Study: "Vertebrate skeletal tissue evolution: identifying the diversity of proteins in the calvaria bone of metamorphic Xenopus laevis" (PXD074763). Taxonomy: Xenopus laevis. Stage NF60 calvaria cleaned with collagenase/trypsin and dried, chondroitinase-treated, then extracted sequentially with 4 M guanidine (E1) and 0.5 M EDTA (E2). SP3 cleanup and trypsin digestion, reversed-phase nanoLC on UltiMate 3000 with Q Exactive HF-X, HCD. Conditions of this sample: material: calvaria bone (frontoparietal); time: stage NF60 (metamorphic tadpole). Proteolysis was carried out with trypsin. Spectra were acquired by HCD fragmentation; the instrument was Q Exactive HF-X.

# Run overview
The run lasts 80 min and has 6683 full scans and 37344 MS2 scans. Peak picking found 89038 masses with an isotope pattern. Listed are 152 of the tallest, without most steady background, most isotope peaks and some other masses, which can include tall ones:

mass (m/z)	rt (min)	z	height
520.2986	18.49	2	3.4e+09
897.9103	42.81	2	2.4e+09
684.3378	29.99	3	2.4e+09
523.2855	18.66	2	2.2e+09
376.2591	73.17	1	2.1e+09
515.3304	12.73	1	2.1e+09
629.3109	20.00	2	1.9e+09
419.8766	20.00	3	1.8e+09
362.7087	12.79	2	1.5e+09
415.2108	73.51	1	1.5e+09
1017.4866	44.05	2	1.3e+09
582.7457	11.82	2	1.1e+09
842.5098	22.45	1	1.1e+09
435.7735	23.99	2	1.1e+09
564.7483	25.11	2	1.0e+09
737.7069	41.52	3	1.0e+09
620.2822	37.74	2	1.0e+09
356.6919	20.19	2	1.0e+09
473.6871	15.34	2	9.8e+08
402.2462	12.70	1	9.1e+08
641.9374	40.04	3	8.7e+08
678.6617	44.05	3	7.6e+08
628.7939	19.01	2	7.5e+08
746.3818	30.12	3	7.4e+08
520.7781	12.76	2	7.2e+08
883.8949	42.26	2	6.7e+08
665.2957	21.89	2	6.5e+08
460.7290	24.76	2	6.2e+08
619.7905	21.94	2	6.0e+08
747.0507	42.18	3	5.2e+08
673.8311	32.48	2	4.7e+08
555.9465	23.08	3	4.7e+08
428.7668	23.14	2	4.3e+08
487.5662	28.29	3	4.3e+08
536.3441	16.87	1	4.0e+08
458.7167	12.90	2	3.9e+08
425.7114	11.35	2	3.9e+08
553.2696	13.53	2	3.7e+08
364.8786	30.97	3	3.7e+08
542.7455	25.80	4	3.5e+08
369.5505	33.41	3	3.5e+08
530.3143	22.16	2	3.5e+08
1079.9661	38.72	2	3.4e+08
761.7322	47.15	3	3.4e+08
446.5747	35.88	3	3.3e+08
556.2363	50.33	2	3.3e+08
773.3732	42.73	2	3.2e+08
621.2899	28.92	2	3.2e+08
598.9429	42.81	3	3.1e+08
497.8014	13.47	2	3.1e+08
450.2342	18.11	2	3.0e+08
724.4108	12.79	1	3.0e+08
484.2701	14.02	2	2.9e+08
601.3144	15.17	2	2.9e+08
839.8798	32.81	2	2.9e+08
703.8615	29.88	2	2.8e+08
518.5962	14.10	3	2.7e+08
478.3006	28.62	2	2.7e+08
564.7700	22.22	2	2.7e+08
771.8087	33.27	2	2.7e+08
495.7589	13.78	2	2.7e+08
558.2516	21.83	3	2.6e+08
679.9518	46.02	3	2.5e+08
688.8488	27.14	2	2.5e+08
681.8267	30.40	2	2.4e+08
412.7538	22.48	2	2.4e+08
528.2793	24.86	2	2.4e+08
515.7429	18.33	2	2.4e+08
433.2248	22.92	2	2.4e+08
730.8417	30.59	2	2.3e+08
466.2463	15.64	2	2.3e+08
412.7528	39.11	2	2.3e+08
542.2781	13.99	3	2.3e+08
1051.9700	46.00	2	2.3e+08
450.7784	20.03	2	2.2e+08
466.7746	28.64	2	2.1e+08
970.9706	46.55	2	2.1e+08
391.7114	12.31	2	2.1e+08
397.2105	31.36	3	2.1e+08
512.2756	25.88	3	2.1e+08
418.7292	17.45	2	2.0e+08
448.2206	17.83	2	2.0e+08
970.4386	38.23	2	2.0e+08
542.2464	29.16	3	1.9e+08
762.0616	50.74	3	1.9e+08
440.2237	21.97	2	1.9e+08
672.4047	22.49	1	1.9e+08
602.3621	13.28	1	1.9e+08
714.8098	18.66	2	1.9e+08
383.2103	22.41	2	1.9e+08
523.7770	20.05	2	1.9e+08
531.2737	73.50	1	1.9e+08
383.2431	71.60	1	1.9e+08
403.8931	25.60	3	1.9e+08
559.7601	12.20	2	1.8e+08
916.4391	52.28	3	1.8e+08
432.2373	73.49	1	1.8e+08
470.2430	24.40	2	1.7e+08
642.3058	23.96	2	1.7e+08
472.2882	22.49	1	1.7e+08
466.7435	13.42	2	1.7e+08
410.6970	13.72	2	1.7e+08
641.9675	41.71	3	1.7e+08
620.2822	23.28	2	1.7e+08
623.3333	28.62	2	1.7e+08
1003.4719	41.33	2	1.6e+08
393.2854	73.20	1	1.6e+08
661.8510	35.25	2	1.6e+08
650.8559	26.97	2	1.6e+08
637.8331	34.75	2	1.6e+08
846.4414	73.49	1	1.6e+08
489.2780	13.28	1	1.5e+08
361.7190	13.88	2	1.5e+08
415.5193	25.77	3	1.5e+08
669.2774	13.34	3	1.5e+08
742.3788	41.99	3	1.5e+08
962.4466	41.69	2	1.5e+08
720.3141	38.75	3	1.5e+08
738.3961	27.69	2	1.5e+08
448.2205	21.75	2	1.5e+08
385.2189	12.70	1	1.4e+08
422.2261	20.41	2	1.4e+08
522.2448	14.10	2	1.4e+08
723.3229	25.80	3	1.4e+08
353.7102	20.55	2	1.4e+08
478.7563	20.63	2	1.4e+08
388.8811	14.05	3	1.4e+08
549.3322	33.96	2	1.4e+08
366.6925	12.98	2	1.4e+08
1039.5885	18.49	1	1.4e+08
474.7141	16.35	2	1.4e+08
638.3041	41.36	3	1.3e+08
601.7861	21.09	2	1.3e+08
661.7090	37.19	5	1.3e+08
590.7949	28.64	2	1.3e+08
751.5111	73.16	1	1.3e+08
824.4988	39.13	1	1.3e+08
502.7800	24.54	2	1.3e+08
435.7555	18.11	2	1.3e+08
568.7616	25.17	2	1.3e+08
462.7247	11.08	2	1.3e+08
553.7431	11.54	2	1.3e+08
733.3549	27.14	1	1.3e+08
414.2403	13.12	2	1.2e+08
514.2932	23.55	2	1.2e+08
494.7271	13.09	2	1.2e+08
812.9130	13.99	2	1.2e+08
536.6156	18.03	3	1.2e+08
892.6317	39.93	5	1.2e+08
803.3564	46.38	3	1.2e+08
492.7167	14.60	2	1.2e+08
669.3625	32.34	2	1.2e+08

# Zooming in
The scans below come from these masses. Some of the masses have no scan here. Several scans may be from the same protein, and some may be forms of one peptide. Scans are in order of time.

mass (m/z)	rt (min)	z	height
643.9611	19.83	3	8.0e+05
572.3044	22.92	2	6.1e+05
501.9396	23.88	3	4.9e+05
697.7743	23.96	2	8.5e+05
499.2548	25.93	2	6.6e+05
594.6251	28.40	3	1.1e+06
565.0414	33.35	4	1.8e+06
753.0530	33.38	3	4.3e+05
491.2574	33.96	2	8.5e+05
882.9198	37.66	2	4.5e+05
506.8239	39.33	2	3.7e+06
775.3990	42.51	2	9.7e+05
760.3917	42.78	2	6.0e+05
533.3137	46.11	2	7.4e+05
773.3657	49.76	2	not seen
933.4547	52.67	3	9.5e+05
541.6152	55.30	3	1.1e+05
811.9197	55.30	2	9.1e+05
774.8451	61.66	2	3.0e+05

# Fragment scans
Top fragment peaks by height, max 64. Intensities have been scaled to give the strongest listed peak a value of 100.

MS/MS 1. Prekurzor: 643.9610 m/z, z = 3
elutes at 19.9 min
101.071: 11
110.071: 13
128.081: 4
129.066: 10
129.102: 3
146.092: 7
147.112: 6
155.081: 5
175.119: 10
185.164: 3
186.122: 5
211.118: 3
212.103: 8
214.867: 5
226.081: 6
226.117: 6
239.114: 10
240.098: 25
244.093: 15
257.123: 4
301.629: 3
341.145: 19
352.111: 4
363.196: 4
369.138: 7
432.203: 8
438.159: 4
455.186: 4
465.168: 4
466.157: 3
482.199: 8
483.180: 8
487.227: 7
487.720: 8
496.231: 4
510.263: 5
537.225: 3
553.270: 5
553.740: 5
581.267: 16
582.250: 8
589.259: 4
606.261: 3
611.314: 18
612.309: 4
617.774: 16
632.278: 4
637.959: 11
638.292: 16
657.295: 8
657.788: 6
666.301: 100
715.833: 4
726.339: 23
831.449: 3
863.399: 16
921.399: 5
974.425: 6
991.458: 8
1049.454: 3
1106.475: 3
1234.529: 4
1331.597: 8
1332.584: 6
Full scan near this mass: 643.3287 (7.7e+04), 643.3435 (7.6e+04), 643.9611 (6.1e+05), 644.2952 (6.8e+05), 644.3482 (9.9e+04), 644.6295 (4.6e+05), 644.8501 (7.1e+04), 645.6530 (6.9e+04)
Labelled peaks:
m/z 101.071: a(1)+
m/z 110.071: immonium H
m/z 129.066: int GA
m/z 155.081: int PG
m/z 175.119: y(1)+
m/z 226.081: int EN-H2O
m/z 226.117: int PGA
m/z 239.114: b(2)-H2O+
m/z 240.098: b(2)-NH3+
m/z 244.093: int EN
m/z 257.123: b(2)+
m/z 341.145: int PGAD
m/z 363.196: y(3)+
m/z 369.138: b(3)-NH3+
m/z 432.203: y(7)++
m/z 482.199: b(4)-H2O+
m/z 483.180: b(4)-NH3+
m/z 487.227: y(8)-H2O++
m/z 487.720: y(8)-NH3++
m/z 496.231: y(8)++
m/z 510.263: y(4)+
m/z 553.740: y(9)++
m/z 581.267: b(5)-H2O+
m/z 582.250: b(5)-NH3+
m/z 589.259: y(10)++
m/z 606.261: int PGADQH
m/z 611.314: y(5)+
m/z 617.774: y(11)++
m/z 637.959: parent-H2O+++
m/z 638.292: parent-NH3+++
m/z 657.295: y(12)-H2O++
m/z 657.788: y(12)-NH3++
m/z 666.301: y(12)++
m/z 715.833: y(13)++
m/z 726.339: y(6)+
m/z 863.399: y(7)+
m/z 921.399: b(9)-H2O+
m/z 974.425: y(8)-NH3+
m/z 991.458: y(8)+
m/z 1049.454: b(10)-H2O+
m/z 1106.475: y(9)+
m/z 1234.529: y(11)+
m/z 1331.597: y(12)+
Best hit: QQENVPGADQHDTFTSR - 99%
Protein: Ectonucleotide pyrophosphatase/phosphodiesterase 2 L homeolog isoform X1 (enpp2.L, A0A8J0VJ31)

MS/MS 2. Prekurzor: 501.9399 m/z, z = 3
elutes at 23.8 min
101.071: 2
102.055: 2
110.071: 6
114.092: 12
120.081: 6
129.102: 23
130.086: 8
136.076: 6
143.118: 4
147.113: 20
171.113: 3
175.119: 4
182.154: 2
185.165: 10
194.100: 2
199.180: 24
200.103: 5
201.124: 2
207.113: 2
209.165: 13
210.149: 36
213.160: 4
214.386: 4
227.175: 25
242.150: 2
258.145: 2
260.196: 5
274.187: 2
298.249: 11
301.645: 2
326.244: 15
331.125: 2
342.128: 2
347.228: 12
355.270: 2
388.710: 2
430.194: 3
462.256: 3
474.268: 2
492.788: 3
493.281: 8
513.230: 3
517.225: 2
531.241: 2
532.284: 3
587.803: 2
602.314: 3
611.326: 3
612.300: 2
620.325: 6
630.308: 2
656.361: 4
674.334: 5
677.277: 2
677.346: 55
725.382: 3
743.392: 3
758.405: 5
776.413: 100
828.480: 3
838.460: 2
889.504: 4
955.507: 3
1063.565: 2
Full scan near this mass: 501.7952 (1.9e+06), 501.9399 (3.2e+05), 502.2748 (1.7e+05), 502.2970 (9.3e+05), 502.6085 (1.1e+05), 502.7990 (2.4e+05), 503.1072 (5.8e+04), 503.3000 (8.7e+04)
Labelled peaks:
m/z 102.055: immonium E
m/z 129.102: y(1)-H2O+
m/z 130.086: y(1)-NH3+
m/z 136.076: immonium Y
m/z 143.118: a(2)+
m/z 147.113: y(1)+
m/z 171.113: b(2)+
m/z 258.145: b(3)+
m/z 462.256: y(4)+
m/z 674.334: y(6)+
m/z 955.507: y(9)+
Best hit: VASYKPAIPDEVSK - 75%
Protein: Ectonucleotide pyrophosphatase/phosphodiesterase 2 L homeolog isoform X1 (enpp2.L, A0A8J0VJ31), if the peptide is right

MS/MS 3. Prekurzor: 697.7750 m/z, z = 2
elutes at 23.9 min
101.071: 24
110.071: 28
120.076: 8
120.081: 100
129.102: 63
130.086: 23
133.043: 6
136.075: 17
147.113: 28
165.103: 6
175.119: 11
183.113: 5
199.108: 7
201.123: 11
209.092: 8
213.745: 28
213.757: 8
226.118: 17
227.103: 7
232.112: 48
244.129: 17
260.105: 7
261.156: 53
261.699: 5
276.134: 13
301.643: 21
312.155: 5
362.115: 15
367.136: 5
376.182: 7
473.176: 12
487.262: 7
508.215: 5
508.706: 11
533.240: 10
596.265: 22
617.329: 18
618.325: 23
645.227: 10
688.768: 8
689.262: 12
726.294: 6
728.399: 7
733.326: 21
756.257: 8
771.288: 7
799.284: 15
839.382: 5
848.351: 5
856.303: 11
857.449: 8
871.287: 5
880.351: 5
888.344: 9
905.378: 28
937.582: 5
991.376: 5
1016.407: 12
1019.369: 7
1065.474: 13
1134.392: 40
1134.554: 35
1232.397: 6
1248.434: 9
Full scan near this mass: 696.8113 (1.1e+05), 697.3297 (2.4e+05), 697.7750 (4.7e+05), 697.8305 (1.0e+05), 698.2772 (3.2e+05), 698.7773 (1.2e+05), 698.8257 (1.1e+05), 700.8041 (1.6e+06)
Labelled peaks:
m/z 110.071: immonium H
m/z 120.081: immonium F
m/z 129.102: y(1)-H2O+
m/z 130.086: y(1)-NH3+
m/z 133.043: a(1)+
m/z 136.075: immonium Y
m/z 147.113: y(1)+
m/z 244.129: y(2)-NH3+
m/z 261.156: y(2)+
m/z 367.136: int GDHG
m/z 376.182: y(3)+
m/z 473.176: int DHGY
m/z 508.706: y(9)++
m/z 596.265: y(5)+
m/z 688.768: parent-H2O++
m/z 689.262: parent-NH3++
m/z 733.326: y(6)+
m/z 771.288: a(7)+
m/z 799.284: b(7)+
m/z 848.351: y(7)+
m/z 856.303: b(8)+
m/z 888.344: y(8)-NH3+
m/z 905.378: y(8)+
m/z 991.376: a(9)+
m/z 1016.407: y(9)+
m/z 1019.369: b(9)+
m/z 1134.392: b(10)+
m/z 1248.434: b(11)+
Best hit: C(cam)AFQ(-nh3)GDHGYDNK - 70%
Protein: Ectonucleotide pyrophosphatase/phosphodiesterase 2 L homeolog isoform X1 (enpp2.L, A0A8J0VJ31), if the peptide is right

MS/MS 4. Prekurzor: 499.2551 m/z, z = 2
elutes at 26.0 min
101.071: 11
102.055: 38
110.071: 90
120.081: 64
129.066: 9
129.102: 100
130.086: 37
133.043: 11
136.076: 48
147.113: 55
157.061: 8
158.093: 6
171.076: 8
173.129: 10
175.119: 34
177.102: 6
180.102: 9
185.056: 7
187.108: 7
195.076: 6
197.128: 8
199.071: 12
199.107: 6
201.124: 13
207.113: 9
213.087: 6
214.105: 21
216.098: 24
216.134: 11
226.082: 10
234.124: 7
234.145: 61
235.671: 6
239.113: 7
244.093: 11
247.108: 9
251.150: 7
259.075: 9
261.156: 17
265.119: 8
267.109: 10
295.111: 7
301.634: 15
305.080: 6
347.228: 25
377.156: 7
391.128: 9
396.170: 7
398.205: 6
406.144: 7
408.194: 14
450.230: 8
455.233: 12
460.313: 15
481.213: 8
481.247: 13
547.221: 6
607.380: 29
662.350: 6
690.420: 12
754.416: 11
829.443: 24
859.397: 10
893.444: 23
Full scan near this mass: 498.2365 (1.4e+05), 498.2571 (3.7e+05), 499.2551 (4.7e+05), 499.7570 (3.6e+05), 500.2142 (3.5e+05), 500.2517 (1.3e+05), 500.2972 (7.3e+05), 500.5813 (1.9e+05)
Labelled peaks:
m/z 102.055: immonium E
m/z 120.081: immonium F
m/z 129.102: y(1)-H2O+
m/z 130.086: y(1)-NH3+
m/z 147.113: y(1)+
m/z 216.098: a(2)+
m/z 216.134: y(2)-H2O+
m/z 226.082: b(2)-H2O+
m/z 234.145: y(2)+
m/z 244.093: b(2)+
m/z 347.228: y(3)+
m/z 391.128: b(3)+
m/z 408.194: int M(ox)FL
m/z 460.313: y(4)+
m/z 607.380: y(5)+
m/z 690.420: y(6)-CH4SO+
m/z 754.416: y(6)+
Best hit: NEM(ox)FLISK - 99%
Protein: Matrix metalloproteinase-18-like (LOC108699276, A0A1L8FB35)

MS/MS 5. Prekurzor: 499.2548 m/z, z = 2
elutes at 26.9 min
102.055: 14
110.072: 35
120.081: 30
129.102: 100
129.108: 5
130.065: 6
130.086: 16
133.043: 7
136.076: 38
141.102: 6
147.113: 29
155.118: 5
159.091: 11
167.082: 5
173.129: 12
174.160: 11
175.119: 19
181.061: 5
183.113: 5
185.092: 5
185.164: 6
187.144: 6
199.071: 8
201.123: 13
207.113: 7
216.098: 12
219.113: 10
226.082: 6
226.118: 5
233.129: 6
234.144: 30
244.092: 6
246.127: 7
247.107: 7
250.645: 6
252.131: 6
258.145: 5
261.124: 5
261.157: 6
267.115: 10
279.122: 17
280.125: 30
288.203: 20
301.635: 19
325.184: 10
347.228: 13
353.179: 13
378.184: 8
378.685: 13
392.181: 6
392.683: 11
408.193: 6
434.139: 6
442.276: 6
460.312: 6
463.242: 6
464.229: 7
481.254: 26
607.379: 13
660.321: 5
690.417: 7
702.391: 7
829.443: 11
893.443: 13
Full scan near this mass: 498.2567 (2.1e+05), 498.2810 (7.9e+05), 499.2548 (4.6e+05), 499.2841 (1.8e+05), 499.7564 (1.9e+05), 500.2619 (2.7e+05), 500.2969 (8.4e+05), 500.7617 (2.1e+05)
The same precursor as scan 4. Shared peaks include scan 4's b(2)+, y(1)+, y(2)+, y(3)+, y(4)+ and y(5)+.
Labelled peaks:
m/z 102.055: immonium E
m/z 120.081: immonium F
m/z 129.102: y(1)-H2O+
m/z 130.086: y(1)-NH3+
m/z 147.113: y(1)+
m/z 216.098: a(2)+
m/z 226.082: b(2)-H2O+
m/z 234.144: y(2)+
m/z 244.092: b(2)+
m/z 347.228: y(3)+
m/z 460.312: y(4)+
m/z 607.379: y(5)+
m/z 690.417: y(6)-CH4SO+
Best hit: NEM(ox)FLISK - 99%
Protein: Matrix metalloproteinase-18-like (LOC108699276, A0A1L8FB35)

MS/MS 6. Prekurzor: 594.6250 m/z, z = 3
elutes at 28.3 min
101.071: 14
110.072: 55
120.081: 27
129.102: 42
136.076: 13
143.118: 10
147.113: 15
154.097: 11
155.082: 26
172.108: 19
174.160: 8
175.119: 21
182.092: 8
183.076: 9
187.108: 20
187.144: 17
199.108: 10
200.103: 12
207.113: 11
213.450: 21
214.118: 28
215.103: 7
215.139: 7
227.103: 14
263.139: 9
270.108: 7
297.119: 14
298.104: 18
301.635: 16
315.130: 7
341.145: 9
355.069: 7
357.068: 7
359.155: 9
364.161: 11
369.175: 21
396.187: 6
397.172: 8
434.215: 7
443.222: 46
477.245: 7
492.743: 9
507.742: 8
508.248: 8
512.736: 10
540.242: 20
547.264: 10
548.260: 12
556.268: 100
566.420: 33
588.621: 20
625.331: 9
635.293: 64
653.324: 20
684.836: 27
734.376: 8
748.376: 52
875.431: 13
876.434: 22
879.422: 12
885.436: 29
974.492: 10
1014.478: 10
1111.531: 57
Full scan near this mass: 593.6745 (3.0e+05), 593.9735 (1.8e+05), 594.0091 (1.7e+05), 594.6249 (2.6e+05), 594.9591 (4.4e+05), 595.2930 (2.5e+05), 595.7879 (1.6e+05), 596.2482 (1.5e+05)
Labelled peaks:
m/z 101.071: a(1)+
m/z 110.072: immonium H
m/z 172.108: a(2)+
m/z 175.119: y(1)+
m/z 182.092: b(2)-H2O+
m/z 183.076: b(2)-NH3+
m/z 187.108: int VS
m/z 199.108: int PE-CO
m/z 200.103: b(2)+
m/z 215.103: int DV
m/z 227.103: int PE
m/z 297.119: b(3)-H2O+
m/z 298.104: b(3)-NH3+
m/z 315.130: b(3)+
m/z 359.155: int DVSG
m/z 364.161: int PEH
m/z 396.187: b(4)-H2O+
m/z 397.172: b(4)-NH3+
m/z 434.215: y(3)+
m/z 443.222: y(7)++
m/z 477.245: int IPEH
m/z 507.742: y(8)++
m/z 508.248: y(8)++ isotope
m/z 540.242: b(6)-H2O+
m/z 547.264: y(9)-H2O++
m/z 548.260: y(4)+
m/z 556.268: y(9)++
m/z 588.621: parent-H2O+++
m/z 635.293: y(5)+
m/z 653.324: b(7)-H2O+
m/z 684.836: y(12)++
m/z 734.376: y(13)++
m/z 748.376: y(6)+
m/z 879.422: b(9)-H2O+
m/z 885.436: y(7)+
m/z 1014.478: y(8)+
m/z 1111.531: y(9)+
Best hit: QADVSGIPEHLSNC(cam)VR - 99%
Protein: Ectonucleotide pyrophosphatase/phosphodiesterase 2 L homeolog isoform X1 (enpp2.L, A0A8J0VJ31)

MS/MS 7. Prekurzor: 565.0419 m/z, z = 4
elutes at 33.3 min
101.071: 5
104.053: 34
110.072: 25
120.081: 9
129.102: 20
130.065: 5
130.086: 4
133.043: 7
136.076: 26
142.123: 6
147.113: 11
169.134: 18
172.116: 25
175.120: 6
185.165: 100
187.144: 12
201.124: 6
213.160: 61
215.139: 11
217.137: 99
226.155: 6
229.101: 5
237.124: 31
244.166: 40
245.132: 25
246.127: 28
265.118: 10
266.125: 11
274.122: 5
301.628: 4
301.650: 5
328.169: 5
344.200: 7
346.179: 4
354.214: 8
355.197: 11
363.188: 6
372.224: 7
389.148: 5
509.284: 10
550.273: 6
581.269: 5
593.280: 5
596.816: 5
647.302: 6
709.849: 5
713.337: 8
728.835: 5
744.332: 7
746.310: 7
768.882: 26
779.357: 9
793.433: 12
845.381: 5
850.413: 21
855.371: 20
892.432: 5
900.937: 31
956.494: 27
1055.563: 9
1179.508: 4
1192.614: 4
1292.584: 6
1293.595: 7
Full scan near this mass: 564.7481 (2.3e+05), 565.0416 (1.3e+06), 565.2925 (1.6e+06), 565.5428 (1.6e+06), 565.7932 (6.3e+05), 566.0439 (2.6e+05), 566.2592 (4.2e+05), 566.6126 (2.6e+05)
Labelled peaks:
m/z 101.071: immonium Q
m/z 104.053: immonium M
m/z 110.072: immonium H
m/z 129.102: y(1)-H2O+
m/z 130.086: y(1)-NH3+
m/z 136.076: immonium Y
m/z 147.113: y(1)+
m/z 185.165: a(2)+
m/z 187.144: int LT-CO
m/z 213.160: b(2)+
m/z 215.139: int LT
m/z 217.137: int LM-CO
m/z 226.155: y(2)-H2O+
m/z 237.124: int TY-CO
m/z 244.166: y(2)+
m/z 245.132: int LM
m/z 265.118: int TY
m/z 266.125: int HQ
m/z 328.169: int MLT-H2O
m/z 344.200: b(3)+
m/z 346.179: int MLT
m/z 354.214: y(3)-H2O+
m/z 355.197: y(3)-NH3+
m/z 372.224: y(3)+
m/z 509.284: y(4)+
m/z 593.280: b(10)-NH3++
m/z 596.816: y(10)++
m/z 709.849: y(12)-NH3++
m/z 768.882: y(13)++
m/z 793.433: y(7)+
m/z 850.413: y(14)++
m/z 892.432: y(15)-NH3++
m/z 900.937: y(15)++
m/z 956.494: y(8)+
m/z 1055.563: y(9)+
m/z 1192.614: y(10)+
Best hit: VLMLTYTQDHVYGNIHQPK - 99%
Protein: Matrix metalloproteinase-18-like (LOC108699276, A0A1L8FB35)

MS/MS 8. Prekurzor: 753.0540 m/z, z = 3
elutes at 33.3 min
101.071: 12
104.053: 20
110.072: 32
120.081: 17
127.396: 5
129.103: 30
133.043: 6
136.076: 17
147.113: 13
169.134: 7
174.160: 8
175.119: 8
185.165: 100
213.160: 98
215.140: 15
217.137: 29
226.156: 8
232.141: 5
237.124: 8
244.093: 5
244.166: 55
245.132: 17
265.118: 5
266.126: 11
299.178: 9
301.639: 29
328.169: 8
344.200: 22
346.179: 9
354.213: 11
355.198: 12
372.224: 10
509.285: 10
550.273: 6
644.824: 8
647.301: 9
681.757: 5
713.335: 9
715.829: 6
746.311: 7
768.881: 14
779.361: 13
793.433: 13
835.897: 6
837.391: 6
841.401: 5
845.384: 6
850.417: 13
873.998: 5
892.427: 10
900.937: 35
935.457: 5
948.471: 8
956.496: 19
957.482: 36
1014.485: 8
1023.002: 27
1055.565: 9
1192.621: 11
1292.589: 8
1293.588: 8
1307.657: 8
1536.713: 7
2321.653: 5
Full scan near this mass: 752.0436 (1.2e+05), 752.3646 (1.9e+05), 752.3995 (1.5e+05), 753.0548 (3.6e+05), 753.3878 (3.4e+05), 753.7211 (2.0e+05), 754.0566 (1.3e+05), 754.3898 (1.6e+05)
Same neutral mass as scan 7, at another charge and at about the same time. Recurring here: scan 7's y(4)+, y(7)+, y(8)+, y(9)+, y(10)+, y(13)++, y(14)++ and y(15)++.
Labelled peaks:
m/z 101.071: immonium Q
m/z 104.053: immonium M
m/z 110.072: immonium H
m/z 129.103: y(1)-H2O+
m/z 136.076: immonium Y
m/z 147.113: y(1)+
m/z 185.165: a(2)+
m/z 213.160: b(2)+
m/z 215.140: int LT
m/z 217.137: int LM-CO
m/z 226.156: y(2)-H2O+
m/z 237.124: int TY-CO
m/z 244.093: int QD
m/z 244.166: y(2)+
m/z 245.132: int LM
m/z 265.118: int TY
m/z 266.126: int HQ
m/z 328.169: int MLT-H2O
m/z 344.200: b(3)+
m/z 346.179: int MLT
m/z 354.213: y(3)-H2O+
m/z 355.198: y(3)-NH3+
m/z 372.224: y(3)+
m/z 509.285: y(4)+
m/z 768.881: y(13)++
m/z 793.433: y(7)+
m/z 841.401: y(14)-H2O++
m/z 850.417: y(14)++
m/z 892.427: y(15)-NH3++
m/z 900.937: y(15)++
m/z 948.471: y(16)-H2O++
m/z 956.496: y(8)+
m/z 957.482: y(16)++
m/z 1014.485: y(17)-NH3++
m/z 1023.002: y(17)++
m/z 1055.565: y(9)+
m/z 1192.621: y(10)+
m/z 1307.657: y(11)+
Best hit: VLMLTYTQDHVYGNIHQPK - 99%
Protein: Matrix metalloproteinase-18-like (LOC108699276, A0A1L8FB35)

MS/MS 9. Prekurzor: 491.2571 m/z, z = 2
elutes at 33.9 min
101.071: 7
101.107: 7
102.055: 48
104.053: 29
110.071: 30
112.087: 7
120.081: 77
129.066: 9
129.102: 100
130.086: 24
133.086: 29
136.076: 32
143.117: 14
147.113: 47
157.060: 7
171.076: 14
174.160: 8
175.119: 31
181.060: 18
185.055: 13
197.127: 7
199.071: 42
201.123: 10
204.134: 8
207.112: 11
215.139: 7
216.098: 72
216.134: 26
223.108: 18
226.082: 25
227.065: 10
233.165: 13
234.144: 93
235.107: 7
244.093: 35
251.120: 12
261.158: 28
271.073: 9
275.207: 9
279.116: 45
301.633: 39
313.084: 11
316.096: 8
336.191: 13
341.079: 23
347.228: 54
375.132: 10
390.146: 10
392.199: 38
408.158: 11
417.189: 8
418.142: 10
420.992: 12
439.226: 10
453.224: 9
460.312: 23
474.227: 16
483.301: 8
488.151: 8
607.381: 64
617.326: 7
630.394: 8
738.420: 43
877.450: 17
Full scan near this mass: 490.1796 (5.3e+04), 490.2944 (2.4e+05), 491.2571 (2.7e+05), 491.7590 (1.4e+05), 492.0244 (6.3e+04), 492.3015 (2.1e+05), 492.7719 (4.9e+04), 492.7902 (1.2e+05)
Compared with scan 5, the neutral mass is about 16.00 Da lighter. The peaks in common include scan 5's b(2)+, y(1)+, y(2)+, y(3)+, y(4)+ and y(5)+.
Labelled peaks:
m/z 101.107: immonium K
m/z 102.055: immonium E
m/z 104.053: immonium M
m/z 120.081: immonium F
m/z 129.102: y(1)-H2O+
m/z 130.086: y(1)-NH3+
m/z 147.113: y(1)+
m/z 201.123: int IS
m/z 216.098: a(2)+
m/z 216.134: y(2)-H2O+
m/z 226.082: b(2)-H2O+
m/z 227.065: b(2)-NH3+
m/z 233.165: int FL-CO
m/z 234.144: y(2)+
m/z 244.093: b(2)+
m/z 251.120: int MF-CO
m/z 261.158: int FL
m/z 279.116: int MF
m/z 347.228: y(3)+
m/z 375.132: b(3)+
m/z 390.146: int EMF-H2O
m/z 392.199: int MFL
m/z 408.158: int EMF
m/z 460.312: y(4)+
m/z 607.381: y(5)+
m/z 738.420: y(6)+
Best hit: NEMFLISK - 99%
Protein: Matrix metalloproteinase-18-like (LOC108699276, A0A1L8FB35)

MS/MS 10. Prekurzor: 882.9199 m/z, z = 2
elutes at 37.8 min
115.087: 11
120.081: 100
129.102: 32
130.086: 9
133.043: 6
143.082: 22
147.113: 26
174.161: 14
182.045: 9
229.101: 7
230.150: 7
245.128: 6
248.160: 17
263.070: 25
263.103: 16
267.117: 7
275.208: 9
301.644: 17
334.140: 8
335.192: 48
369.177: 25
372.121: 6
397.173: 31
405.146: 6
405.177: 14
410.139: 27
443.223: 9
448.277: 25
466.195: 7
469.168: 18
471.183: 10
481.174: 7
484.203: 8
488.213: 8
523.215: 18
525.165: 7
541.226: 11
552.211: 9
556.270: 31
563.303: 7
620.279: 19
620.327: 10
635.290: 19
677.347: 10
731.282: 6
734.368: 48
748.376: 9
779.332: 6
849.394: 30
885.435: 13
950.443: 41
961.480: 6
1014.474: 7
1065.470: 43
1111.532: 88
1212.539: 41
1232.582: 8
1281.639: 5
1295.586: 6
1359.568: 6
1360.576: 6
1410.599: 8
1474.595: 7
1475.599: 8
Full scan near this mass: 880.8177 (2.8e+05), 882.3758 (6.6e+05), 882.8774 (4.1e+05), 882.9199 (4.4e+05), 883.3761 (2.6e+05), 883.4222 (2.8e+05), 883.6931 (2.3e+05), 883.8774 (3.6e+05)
Compared with scan 6, this peptide measures about 17.03 Da lighter. Shared peaks include scan 6's y(5)+, y(6)+, y(7)+, y(8)+, y(9)+, y(9)++ and y(13)++.
Labelled peaks:
m/z 133.043: immonium C(cam)
m/z 369.177: a(4)+
m/z 397.173: b(4)+
m/z 466.195: b(5)-H2O+
m/z 484.203: b(5)+
m/z 523.215: b(6)-H2O+
m/z 541.226: b(6)+
m/z 556.270: y(9)++
m/z 635.290: y(5)+
m/z 734.368: y(13)++
m/z 748.376: y(6)+
m/z 885.435: y(7)+
m/z 1014.474: y(8)+
m/z 1111.532: y(9)+
m/z 1281.639: y(11)+
Best hit: (pyro)-QADVSGIPEHLSNC(cam)VR - 99%
Protein: Ectonucleotide pyrophosphatase/phosphodiesterase 2 L homeolog isoform X1 (enpp2.L, A0A8J0VJ31)
Further peaks fit a co-eluting peptide: AAFDM(ox)FDTDGGGDISTK, 2+, precursor 882.37. Ions: b(2)+ 143.082, y(1)+ 147.113, y(2)+ 248.160, y(3)+ 335.192, b(4)+ 405.177, y(4)+ 448.277, b(5)+ 552.211, y(5)+ 563.303, y(6)+ 620.327, y(7)+ 677.347, y(9)+ 849.394, y(10)+ 950.443, y(11)+ 1065.470, y(12)+ 1212.539, y(13)+ 1359.568, y(14)+ 1474.595

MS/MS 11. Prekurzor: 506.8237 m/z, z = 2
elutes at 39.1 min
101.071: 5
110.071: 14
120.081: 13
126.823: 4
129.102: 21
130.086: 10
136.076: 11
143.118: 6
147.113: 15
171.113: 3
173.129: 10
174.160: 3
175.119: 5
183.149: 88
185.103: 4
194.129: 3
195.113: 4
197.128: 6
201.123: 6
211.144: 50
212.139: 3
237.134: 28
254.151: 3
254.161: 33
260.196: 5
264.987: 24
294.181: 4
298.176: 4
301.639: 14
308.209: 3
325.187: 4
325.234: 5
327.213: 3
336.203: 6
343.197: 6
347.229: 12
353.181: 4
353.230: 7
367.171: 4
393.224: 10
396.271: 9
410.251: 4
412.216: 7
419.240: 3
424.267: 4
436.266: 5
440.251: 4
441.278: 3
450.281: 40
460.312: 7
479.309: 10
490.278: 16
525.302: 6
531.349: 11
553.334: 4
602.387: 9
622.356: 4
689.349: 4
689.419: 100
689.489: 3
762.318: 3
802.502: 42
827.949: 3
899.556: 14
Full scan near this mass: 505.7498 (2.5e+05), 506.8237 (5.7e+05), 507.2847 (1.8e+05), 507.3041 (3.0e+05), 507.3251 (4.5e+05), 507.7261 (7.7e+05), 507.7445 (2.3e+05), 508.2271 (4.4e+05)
Labelled peaks:
m/z 129.102: y(1)-H2O+
m/z 130.086: y(1)-NH3+
m/z 147.113: y(1)+
m/z 173.129: int IS-CO
m/z 183.149: a(2)+
m/z 201.123: int IS
m/z 211.144: b(2)+
m/z 260.196: y(2)+
m/z 298.176: int PIS
m/z 343.197: int ISAA
m/z 347.229: y(3)+
m/z 440.251: int PISAA
m/z 441.278: y(9)-H2O++
m/z 450.281: y(9)++
m/z 460.312: y(4)+
m/z 531.349: y(5)+
m/z 553.334: b(6)+
m/z 602.387: y(6)+
m/z 689.419: y(7)+
m/z 802.502: y(8)+
m/z 899.556: y(9)+
Best hit: LPISAALSLK - 99%
Protein: Matrix metalloproteinase-18-like (LOC108699276, A0A1L8FB35)

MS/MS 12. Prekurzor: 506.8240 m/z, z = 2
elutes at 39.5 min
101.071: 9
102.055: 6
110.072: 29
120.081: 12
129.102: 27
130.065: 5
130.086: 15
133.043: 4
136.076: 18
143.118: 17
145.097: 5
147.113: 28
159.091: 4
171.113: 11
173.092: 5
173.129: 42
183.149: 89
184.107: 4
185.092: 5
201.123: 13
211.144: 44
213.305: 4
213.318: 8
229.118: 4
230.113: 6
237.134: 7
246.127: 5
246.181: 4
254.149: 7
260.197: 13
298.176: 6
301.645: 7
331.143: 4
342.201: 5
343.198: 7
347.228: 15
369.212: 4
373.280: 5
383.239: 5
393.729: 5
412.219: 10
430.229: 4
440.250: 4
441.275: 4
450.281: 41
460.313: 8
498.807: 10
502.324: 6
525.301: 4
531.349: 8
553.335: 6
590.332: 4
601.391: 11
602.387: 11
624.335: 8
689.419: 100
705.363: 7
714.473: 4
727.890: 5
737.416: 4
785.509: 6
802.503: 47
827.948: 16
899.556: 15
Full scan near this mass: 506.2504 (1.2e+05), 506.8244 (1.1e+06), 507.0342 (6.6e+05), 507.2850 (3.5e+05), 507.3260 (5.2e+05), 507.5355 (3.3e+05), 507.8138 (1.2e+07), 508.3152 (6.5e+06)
The same precursor as scan 11 and at about the same time. Recurring here: scan 11's y(3)+, y(4)+, y(5)+, y(6)+, y(7)+, y(8)+, y(9)+ and y(9)++.
Labelled peaks:
m/z 129.102: y(1)-H2O+
m/z 130.086: y(1)-NH3+
m/z 147.113: y(1)+
m/z 173.129: int IS-CO
m/z 183.149: a(2)+
m/z 201.123: int IS
m/z 211.144: b(2)+
m/z 260.197: y(2)+
m/z 298.176: int PIS
m/z 343.198: int ISAA
m/z 347.228: y(3)+
m/z 369.212: int PISA
m/z 440.250: int PISAA
m/z 441.275: y(9)-H2O++
m/z 450.281: y(9)++
m/z 460.313: y(4)+
m/z 531.349: y(5)+
m/z 553.335: b(6)+
m/z 602.387: y(6)+
m/z 689.419: y(7)+
m/z 802.503: y(8)+
m/z 899.556: y(9)+
Best hit: LPISAALSLK - 99%
Protein: Matrix metalloproteinase-18-like (LOC108699276, A0A1L8FB35)
Further peaks fit a co-eluting peptide: QTALVELLK, 2+, precursor 507.81. Ions: b(2)+ 230.113, y(3)+ 373.280, y(4)+ 502.324, y(5)+ 601.391, y(6)+ 714.473, y(7)+ 785.509

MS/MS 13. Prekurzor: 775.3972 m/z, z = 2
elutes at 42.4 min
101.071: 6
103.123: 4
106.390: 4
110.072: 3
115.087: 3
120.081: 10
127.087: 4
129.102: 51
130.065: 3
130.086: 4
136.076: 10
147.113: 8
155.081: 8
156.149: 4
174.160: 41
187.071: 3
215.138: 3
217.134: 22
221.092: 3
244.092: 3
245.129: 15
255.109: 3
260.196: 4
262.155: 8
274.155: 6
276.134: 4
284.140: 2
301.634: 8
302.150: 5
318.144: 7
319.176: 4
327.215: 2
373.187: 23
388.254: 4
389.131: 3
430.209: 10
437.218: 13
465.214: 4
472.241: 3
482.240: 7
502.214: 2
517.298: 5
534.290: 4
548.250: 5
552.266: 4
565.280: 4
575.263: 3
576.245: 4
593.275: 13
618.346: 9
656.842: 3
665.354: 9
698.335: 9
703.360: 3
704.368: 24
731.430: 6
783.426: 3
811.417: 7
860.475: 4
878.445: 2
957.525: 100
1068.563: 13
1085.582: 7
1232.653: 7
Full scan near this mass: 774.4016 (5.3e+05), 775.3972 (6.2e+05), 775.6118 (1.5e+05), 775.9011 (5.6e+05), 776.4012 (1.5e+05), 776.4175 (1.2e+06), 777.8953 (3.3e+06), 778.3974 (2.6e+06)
Labelled peaks:
m/z 101.071: immonium Q
m/z 120.081: immonium F
m/z 127.087: int GP-CO
m/z 129.102: y(1)-H2O+
m/z 130.086: y(1)-NH3+
m/z 136.076: immonium Y
m/z 147.113: y(1)+
m/z 155.081: int GP
m/z 215.138: int LT
m/z 217.134: int PF-CO
m/z 221.092: b(2)+
m/z 245.129: int PF
m/z 260.196: y(2)+
m/z 276.134: int FQ
m/z 302.150: int GPF
m/z 318.144: b(3)+
m/z 373.187: int PFQ
m/z 388.254: y(3)+
m/z 430.209: int GPFQ
m/z 437.218: a(4)+
m/z 465.214: b(4)+
m/z 472.241: int LTEQ
m/z 517.298: y(4)+
m/z 534.290: y(9)-H2O++
m/z 565.280: a(5)+
m/z 575.263: b(5)-H2O+
m/z 576.245: b(5)-NH3+
m/z 593.275: b(5)+
m/z 618.346: y(5)+
m/z 656.842: y(11)-NH3++
m/z 665.354: y(11)++
m/z 698.335: int PELTEQ
m/z 731.430: y(6)+
m/z 860.475: y(7)+
m/z 957.525: y(8)+
m/z 1068.563: y(9)-NH3+
m/z 1085.582: y(9)+
m/z 1232.653: y(10)+
Best hit: YGPFQPELTEQLK - 99%
Protein: Ectonucleotide pyrophosphatase/phosphodiesterase 2 L homeolog isoform X1 (enpp2.L, A0A8J0VJ31)

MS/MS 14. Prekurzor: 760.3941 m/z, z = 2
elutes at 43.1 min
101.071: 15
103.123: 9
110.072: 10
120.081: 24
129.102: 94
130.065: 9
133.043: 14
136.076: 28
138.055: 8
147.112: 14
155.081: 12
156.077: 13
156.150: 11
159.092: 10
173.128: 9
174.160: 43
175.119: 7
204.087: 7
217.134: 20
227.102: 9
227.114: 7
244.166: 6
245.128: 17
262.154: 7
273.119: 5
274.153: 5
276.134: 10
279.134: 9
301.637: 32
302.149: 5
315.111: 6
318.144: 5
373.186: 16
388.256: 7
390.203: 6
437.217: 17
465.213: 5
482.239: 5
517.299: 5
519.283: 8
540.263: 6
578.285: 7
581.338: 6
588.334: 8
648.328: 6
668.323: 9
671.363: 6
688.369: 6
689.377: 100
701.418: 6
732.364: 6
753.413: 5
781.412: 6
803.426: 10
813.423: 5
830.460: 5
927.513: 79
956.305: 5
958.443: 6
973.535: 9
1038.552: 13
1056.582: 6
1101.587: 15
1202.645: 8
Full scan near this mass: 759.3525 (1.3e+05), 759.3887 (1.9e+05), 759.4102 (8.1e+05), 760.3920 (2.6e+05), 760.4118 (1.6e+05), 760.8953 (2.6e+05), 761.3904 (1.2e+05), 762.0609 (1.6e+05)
Labelled peaks:
m/z 101.071: immonium Q
m/z 120.081: immonium F
m/z 129.102: y(1)-H2O+
m/z 136.076: immonium Y
m/z 147.112: y(1)+
m/z 302.149: int GPF
m/z 318.144: b(3)+
m/z 373.186: int PFQ
m/z 388.256: y(3)+
m/z 437.217: a(4)+
m/z 465.213: b(4)+
m/z 517.299: y(4)+
m/z 519.283: y(9)-H2O++
m/z 540.263: int PELAE
m/z 588.334: y(5)+
m/z 668.323: int PELAEQ
m/z 701.418: y(6)+
m/z 830.460: y(7)+
m/z 927.513: y(8)+
m/z 1038.552: y(9)-NH3+
m/z 1202.645: y(10)+
Best hit: YGPFQPELAEQLK - 99%
Protein: a variant or close relative of Ectonucleotide pyrophosphatase/phosphodiesterase 2 L homeolog isoform X1 (enpp2.L, A0A8J0VJ31)

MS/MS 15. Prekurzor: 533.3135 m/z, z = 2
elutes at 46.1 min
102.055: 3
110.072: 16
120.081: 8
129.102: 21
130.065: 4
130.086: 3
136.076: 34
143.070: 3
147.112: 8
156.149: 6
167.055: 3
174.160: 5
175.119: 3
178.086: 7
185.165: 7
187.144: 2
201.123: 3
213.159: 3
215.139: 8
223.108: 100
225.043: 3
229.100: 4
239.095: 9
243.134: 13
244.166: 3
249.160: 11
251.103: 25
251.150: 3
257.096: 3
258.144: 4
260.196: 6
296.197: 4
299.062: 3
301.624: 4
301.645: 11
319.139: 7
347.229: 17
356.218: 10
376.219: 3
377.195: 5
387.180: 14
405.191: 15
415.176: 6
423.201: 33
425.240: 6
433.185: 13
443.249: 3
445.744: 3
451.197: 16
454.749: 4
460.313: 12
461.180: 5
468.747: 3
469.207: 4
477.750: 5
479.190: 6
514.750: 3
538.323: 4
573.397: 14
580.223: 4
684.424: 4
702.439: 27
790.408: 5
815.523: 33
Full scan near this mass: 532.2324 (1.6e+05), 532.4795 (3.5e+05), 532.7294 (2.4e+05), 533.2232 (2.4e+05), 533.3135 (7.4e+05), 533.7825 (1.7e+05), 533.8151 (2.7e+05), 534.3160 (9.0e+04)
Labelled peaks:
m/z 102.055: immonium E
m/z 129.102: y(1)-H2O+
m/z 130.086: y(1)-NH3+
m/z 136.076: immonium Y
m/z 147.112: y(1)+
m/z 201.123: int LS
m/z 215.139: int IE-CO
m/z 223.108: a(2)+
m/z 243.134: int IE
m/z 251.103: b(2)+
m/z 260.196: y(2)+
m/z 347.229: y(3)+
m/z 356.218: int IEI
m/z 443.249: int EILS
m/z 460.313: y(4)+
m/z 573.397: y(5)+
m/z 684.424: y(6)-H2O+
m/z 702.439: y(6)+
m/z 815.523: y(7)+
Best hit: SYIEILSLK - 99%
Protein: Ectonucleotide pyrophosphatase/phosphodiesterase 2 L homeolog isoform X1 (enpp2.L, A0A8J0VJ31)

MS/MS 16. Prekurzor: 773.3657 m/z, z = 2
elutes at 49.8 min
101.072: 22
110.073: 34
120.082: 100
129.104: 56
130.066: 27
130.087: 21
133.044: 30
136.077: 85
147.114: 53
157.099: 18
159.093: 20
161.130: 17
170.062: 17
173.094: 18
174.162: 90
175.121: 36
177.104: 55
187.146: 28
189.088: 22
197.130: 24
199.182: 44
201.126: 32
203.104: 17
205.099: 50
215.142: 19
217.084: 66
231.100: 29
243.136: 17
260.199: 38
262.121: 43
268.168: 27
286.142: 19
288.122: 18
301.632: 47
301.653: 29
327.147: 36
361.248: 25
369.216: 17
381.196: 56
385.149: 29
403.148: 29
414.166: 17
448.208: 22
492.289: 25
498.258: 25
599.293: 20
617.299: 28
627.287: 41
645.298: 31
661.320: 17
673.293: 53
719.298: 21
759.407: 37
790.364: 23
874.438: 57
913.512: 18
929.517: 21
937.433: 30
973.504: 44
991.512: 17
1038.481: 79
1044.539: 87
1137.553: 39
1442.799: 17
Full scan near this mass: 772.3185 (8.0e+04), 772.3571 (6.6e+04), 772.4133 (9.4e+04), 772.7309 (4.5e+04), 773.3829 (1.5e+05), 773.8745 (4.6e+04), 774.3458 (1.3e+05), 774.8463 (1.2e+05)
Labelled peaks:
m/z 120.082: immonium F
m/z 129.104: y(1)-H2O+
m/z 130.087: y(1)-NH3+
m/z 147.114: y(1)+
m/z 177.104: a(2)+
m/z 201.126: y(2)-NH3+
m/z 205.099: b(2)+
m/z 262.121: b(3)+
m/z 448.208: y(4)+
m/z 661.320: y(6)+
m/z 790.364: y(7)+
m/z 937.433: y(8)+
m/z 1038.481: y(9)+
m/z 1137.553: y(10)+
Best hit: GFGFVTFENVDDAK - 99%
Protein: Cold-inducible RNA-binding protein A (cirbp-a, O93235)

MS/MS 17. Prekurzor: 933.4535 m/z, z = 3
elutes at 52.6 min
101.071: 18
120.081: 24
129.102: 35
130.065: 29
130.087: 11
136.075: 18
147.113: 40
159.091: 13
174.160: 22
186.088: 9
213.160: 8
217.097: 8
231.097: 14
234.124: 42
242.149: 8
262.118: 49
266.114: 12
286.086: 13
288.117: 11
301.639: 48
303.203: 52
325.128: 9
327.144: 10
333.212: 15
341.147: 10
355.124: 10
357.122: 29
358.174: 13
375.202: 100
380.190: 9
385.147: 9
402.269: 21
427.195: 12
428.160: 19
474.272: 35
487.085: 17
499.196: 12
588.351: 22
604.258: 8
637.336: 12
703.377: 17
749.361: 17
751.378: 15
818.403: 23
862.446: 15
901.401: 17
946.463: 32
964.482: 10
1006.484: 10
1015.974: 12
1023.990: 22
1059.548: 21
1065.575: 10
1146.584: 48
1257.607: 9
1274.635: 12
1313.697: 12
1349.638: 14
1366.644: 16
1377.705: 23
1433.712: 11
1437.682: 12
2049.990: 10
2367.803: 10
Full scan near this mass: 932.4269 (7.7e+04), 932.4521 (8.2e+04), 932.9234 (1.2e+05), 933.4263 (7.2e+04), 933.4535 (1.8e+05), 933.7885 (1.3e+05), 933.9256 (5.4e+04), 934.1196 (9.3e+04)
Labelled peaks:
m/z 101.071: immonium Q
m/z 120.081: immonium F
m/z 129.102: y(1)-H2O+
m/z 130.087: y(1)-NH3+
m/z 136.075: immonium Y
m/z 147.113: y(1)+
m/z 159.091: immonium W
m/z 213.160: int IV
m/z 234.124: a(2)+
m/z 242.149: int LQ
m/z 262.118: b(2)+
m/z 303.203: y(3)+
m/z 358.174: b(3)-NH3+
m/z 375.202: b(3)+
m/z 402.269: y(4)+
m/z 427.195: int PGTGN
m/z 474.272: b(4)+
m/z 588.351: y(5)+
m/z 637.336: b(5)+
m/z 703.377: y(6)+
m/z 751.378: b(6)+
m/z 818.403: y(7)+
m/z 946.463: y(8)+
m/z 1023.990: y(20)++
m/z 1059.548: y(9)+
m/z 1146.584: y(10)+
m/z 1257.607: y(11)-NH3+
m/z 1274.635: y(11)+
Best hit: NFIVYNPGTGNSTSAQSLQDDWVGVK picked at isotope +1 - 99%
Protein: Matrix metalloproteinase-18-like (LOC108699276, A0A1L8FB35)

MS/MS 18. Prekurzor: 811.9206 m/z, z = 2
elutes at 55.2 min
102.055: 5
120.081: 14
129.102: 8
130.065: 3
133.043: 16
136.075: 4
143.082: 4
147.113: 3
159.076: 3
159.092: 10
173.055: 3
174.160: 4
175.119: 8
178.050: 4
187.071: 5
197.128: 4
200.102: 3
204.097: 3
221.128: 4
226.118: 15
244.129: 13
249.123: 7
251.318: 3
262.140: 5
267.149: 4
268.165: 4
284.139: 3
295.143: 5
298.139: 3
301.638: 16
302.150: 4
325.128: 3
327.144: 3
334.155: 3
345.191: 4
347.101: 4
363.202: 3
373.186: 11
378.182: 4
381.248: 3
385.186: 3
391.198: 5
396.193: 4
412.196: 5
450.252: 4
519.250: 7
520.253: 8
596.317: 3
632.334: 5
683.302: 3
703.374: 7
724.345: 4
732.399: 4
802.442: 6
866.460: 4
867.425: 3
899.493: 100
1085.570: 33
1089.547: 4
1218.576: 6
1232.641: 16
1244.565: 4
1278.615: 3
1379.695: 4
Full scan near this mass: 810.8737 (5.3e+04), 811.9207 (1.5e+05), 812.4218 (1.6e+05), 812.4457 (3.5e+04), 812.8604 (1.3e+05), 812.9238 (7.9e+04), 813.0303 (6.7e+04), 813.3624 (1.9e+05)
Labelled peaks:
m/z 102.055: immonium E
m/z 120.081: immonium F
m/z 143.082: b(2)+
m/z 159.092: immonium W
m/z 175.119: y(1)+
m/z 197.128: int PV
m/z 221.128: int TF-CO
m/z 226.118: b(3)-H2O+
m/z 244.129: b(3)+
m/z 249.123: int TF
m/z 267.149: int FF-CO
m/z 268.165: int PVA
m/z 284.139: int WP
m/z 295.143: int FF
m/z 334.155: int FW
m/z 363.202: a(4)+
m/z 373.186: b(4)-H2O+
m/z 378.182: int TFF-H2O
m/z 381.248: int PVAI
m/z 391.198: b(4)+
m/z 396.193: int TFF
m/z 450.252: y(8)++
m/z 519.250: y(4)+
m/z 520.253: b(5)-H2O+
m/z 632.334: y(5)+
m/z 703.374: y(6)+
m/z 724.345: b(6)+
m/z 802.442: y(7)+
m/z 899.493: y(8)+
m/z 1085.570: y(9)+
m/z 1232.641: y(10)+
Best hit: AATFFWPVAISQER - 99%
Protein: Ectonucleotide pyrophosphatase/phosphodiesterase 2 L homeolog isoform X1 (enpp2.L, A0A8J0VJ31)

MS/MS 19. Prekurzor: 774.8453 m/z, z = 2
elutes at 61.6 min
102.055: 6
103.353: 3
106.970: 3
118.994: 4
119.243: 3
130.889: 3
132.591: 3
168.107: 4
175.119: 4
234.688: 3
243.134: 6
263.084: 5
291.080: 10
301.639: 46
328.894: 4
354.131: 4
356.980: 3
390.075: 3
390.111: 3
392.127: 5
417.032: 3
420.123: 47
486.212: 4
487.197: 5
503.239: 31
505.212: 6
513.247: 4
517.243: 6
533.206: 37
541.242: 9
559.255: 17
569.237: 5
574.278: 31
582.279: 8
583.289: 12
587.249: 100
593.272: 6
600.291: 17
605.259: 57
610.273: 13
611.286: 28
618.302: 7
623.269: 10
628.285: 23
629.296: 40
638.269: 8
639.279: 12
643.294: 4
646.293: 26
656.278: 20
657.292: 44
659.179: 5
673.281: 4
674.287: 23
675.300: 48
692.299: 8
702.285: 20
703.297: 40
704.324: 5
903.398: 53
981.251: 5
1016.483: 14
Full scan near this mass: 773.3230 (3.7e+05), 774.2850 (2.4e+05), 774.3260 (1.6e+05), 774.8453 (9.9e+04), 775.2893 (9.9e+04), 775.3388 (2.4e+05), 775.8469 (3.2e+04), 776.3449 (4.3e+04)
Labelled peaks:
m/z 102.055: immonium E
m/z 175.119: y(1)+
m/z 263.084: a(2)+
m/z 291.080: b(2)+
m/z 392.127: a(3)+
m/z 420.123: b(3)+
m/z 486.212: y(4)-NH3+
m/z 503.239: y(4)+
m/z 505.212: a(4)+
m/z 533.206: b(4)+
m/z 574.278: y(5)+
m/z 628.285: b(5)-H2O+
m/z 646.293: b(5)+
m/z 903.398: y(8)+
m/z 1016.483: y(9)+
Best hit: C(pyrocam)FELIEAEAPAC(cam)R - 75%
Protein: Ectonucleotide pyrophosphatase/phosphodiesterase 2 L homeolog isoform X1 (enpp2.L, A0A8J0VJ31), if the peptide is right

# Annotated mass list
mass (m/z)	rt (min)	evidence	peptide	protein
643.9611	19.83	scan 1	QQENVPGADQHDTFTSR	enpp2.L
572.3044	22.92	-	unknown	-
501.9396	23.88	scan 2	VASYKPAIPDEVSK (uncertain)	enpp2.L, if the peptide is right
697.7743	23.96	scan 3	C(cam)AFQ(-nh3)GDHGYDNK (uncertain)	enpp2.L, if the peptide is right
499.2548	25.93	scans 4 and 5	NEM(ox)FLISK	Matrix metalloproteinase-18-like (A0A1L8FB35)
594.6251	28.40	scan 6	QADVSGIPEHLSNC(cam)VR	enpp2.L
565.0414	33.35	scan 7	VLMLTYTQDHVYGNIHQPK	Matrix metalloproteinase-18-like (A0A1L8FB35)
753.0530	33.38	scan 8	VLMLTYTQDHVYGNIHQPK	Matrix metalloproteinase-18-like (A0A1L8FB35)
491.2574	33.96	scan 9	NEMFLISK	Matrix metalloproteinase-18-like (A0A1L8FB35)
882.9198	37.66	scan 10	(pyro)-QADVSGIPEHLSNC(cam)VR	enpp2.L
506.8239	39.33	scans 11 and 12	LPISAALSLK	Matrix metalloproteinase-18-like (A0A1L8FB35)
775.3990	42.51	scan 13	YGPFQPELTEQLK	enpp2.L
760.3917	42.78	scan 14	YGPFQPELAEQLK	a variant or close relative of enpp2.L
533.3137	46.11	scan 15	SYIEILSLK	enpp2.L
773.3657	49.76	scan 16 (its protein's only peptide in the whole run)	GFGFVTFENVDDAK	cirbp-a (rests on one peptide)
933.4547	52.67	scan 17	NFIVYNPGTGNSTSAQSLQDDWVGVK picked at isotope +1	Matrix metalloproteinase-18-like (A0A1L8FB35)
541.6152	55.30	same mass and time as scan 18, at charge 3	AATFFWPVAISQER	enpp2.L
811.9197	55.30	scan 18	AATFFWPVAISQER	enpp2.L
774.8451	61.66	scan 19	C(pyrocam)FELIEAEAPAC(cam)R (uncertain)	enpp2.L, if the peptide is right

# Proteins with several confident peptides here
- Scans 1, 6, 10, 13, 14, 15 and 18: 6 peptides of Ectonucleotide pyrophosphatase/phosphodiesterase 2 L homeolog isoform X1 (enpp2.L, A0A8J0VJ31) or of its close relatives. Scans 2, 3 and 19 may belong here too.
- Scans 4, 5, 7, 8, 9, 11, 12 and 17: 4 peptides of Matrix metalloproteinase-18-like (LOC108699276, A0A1L8FB35). These scans cover residues 497-540 and 546-564 of its 573 residues.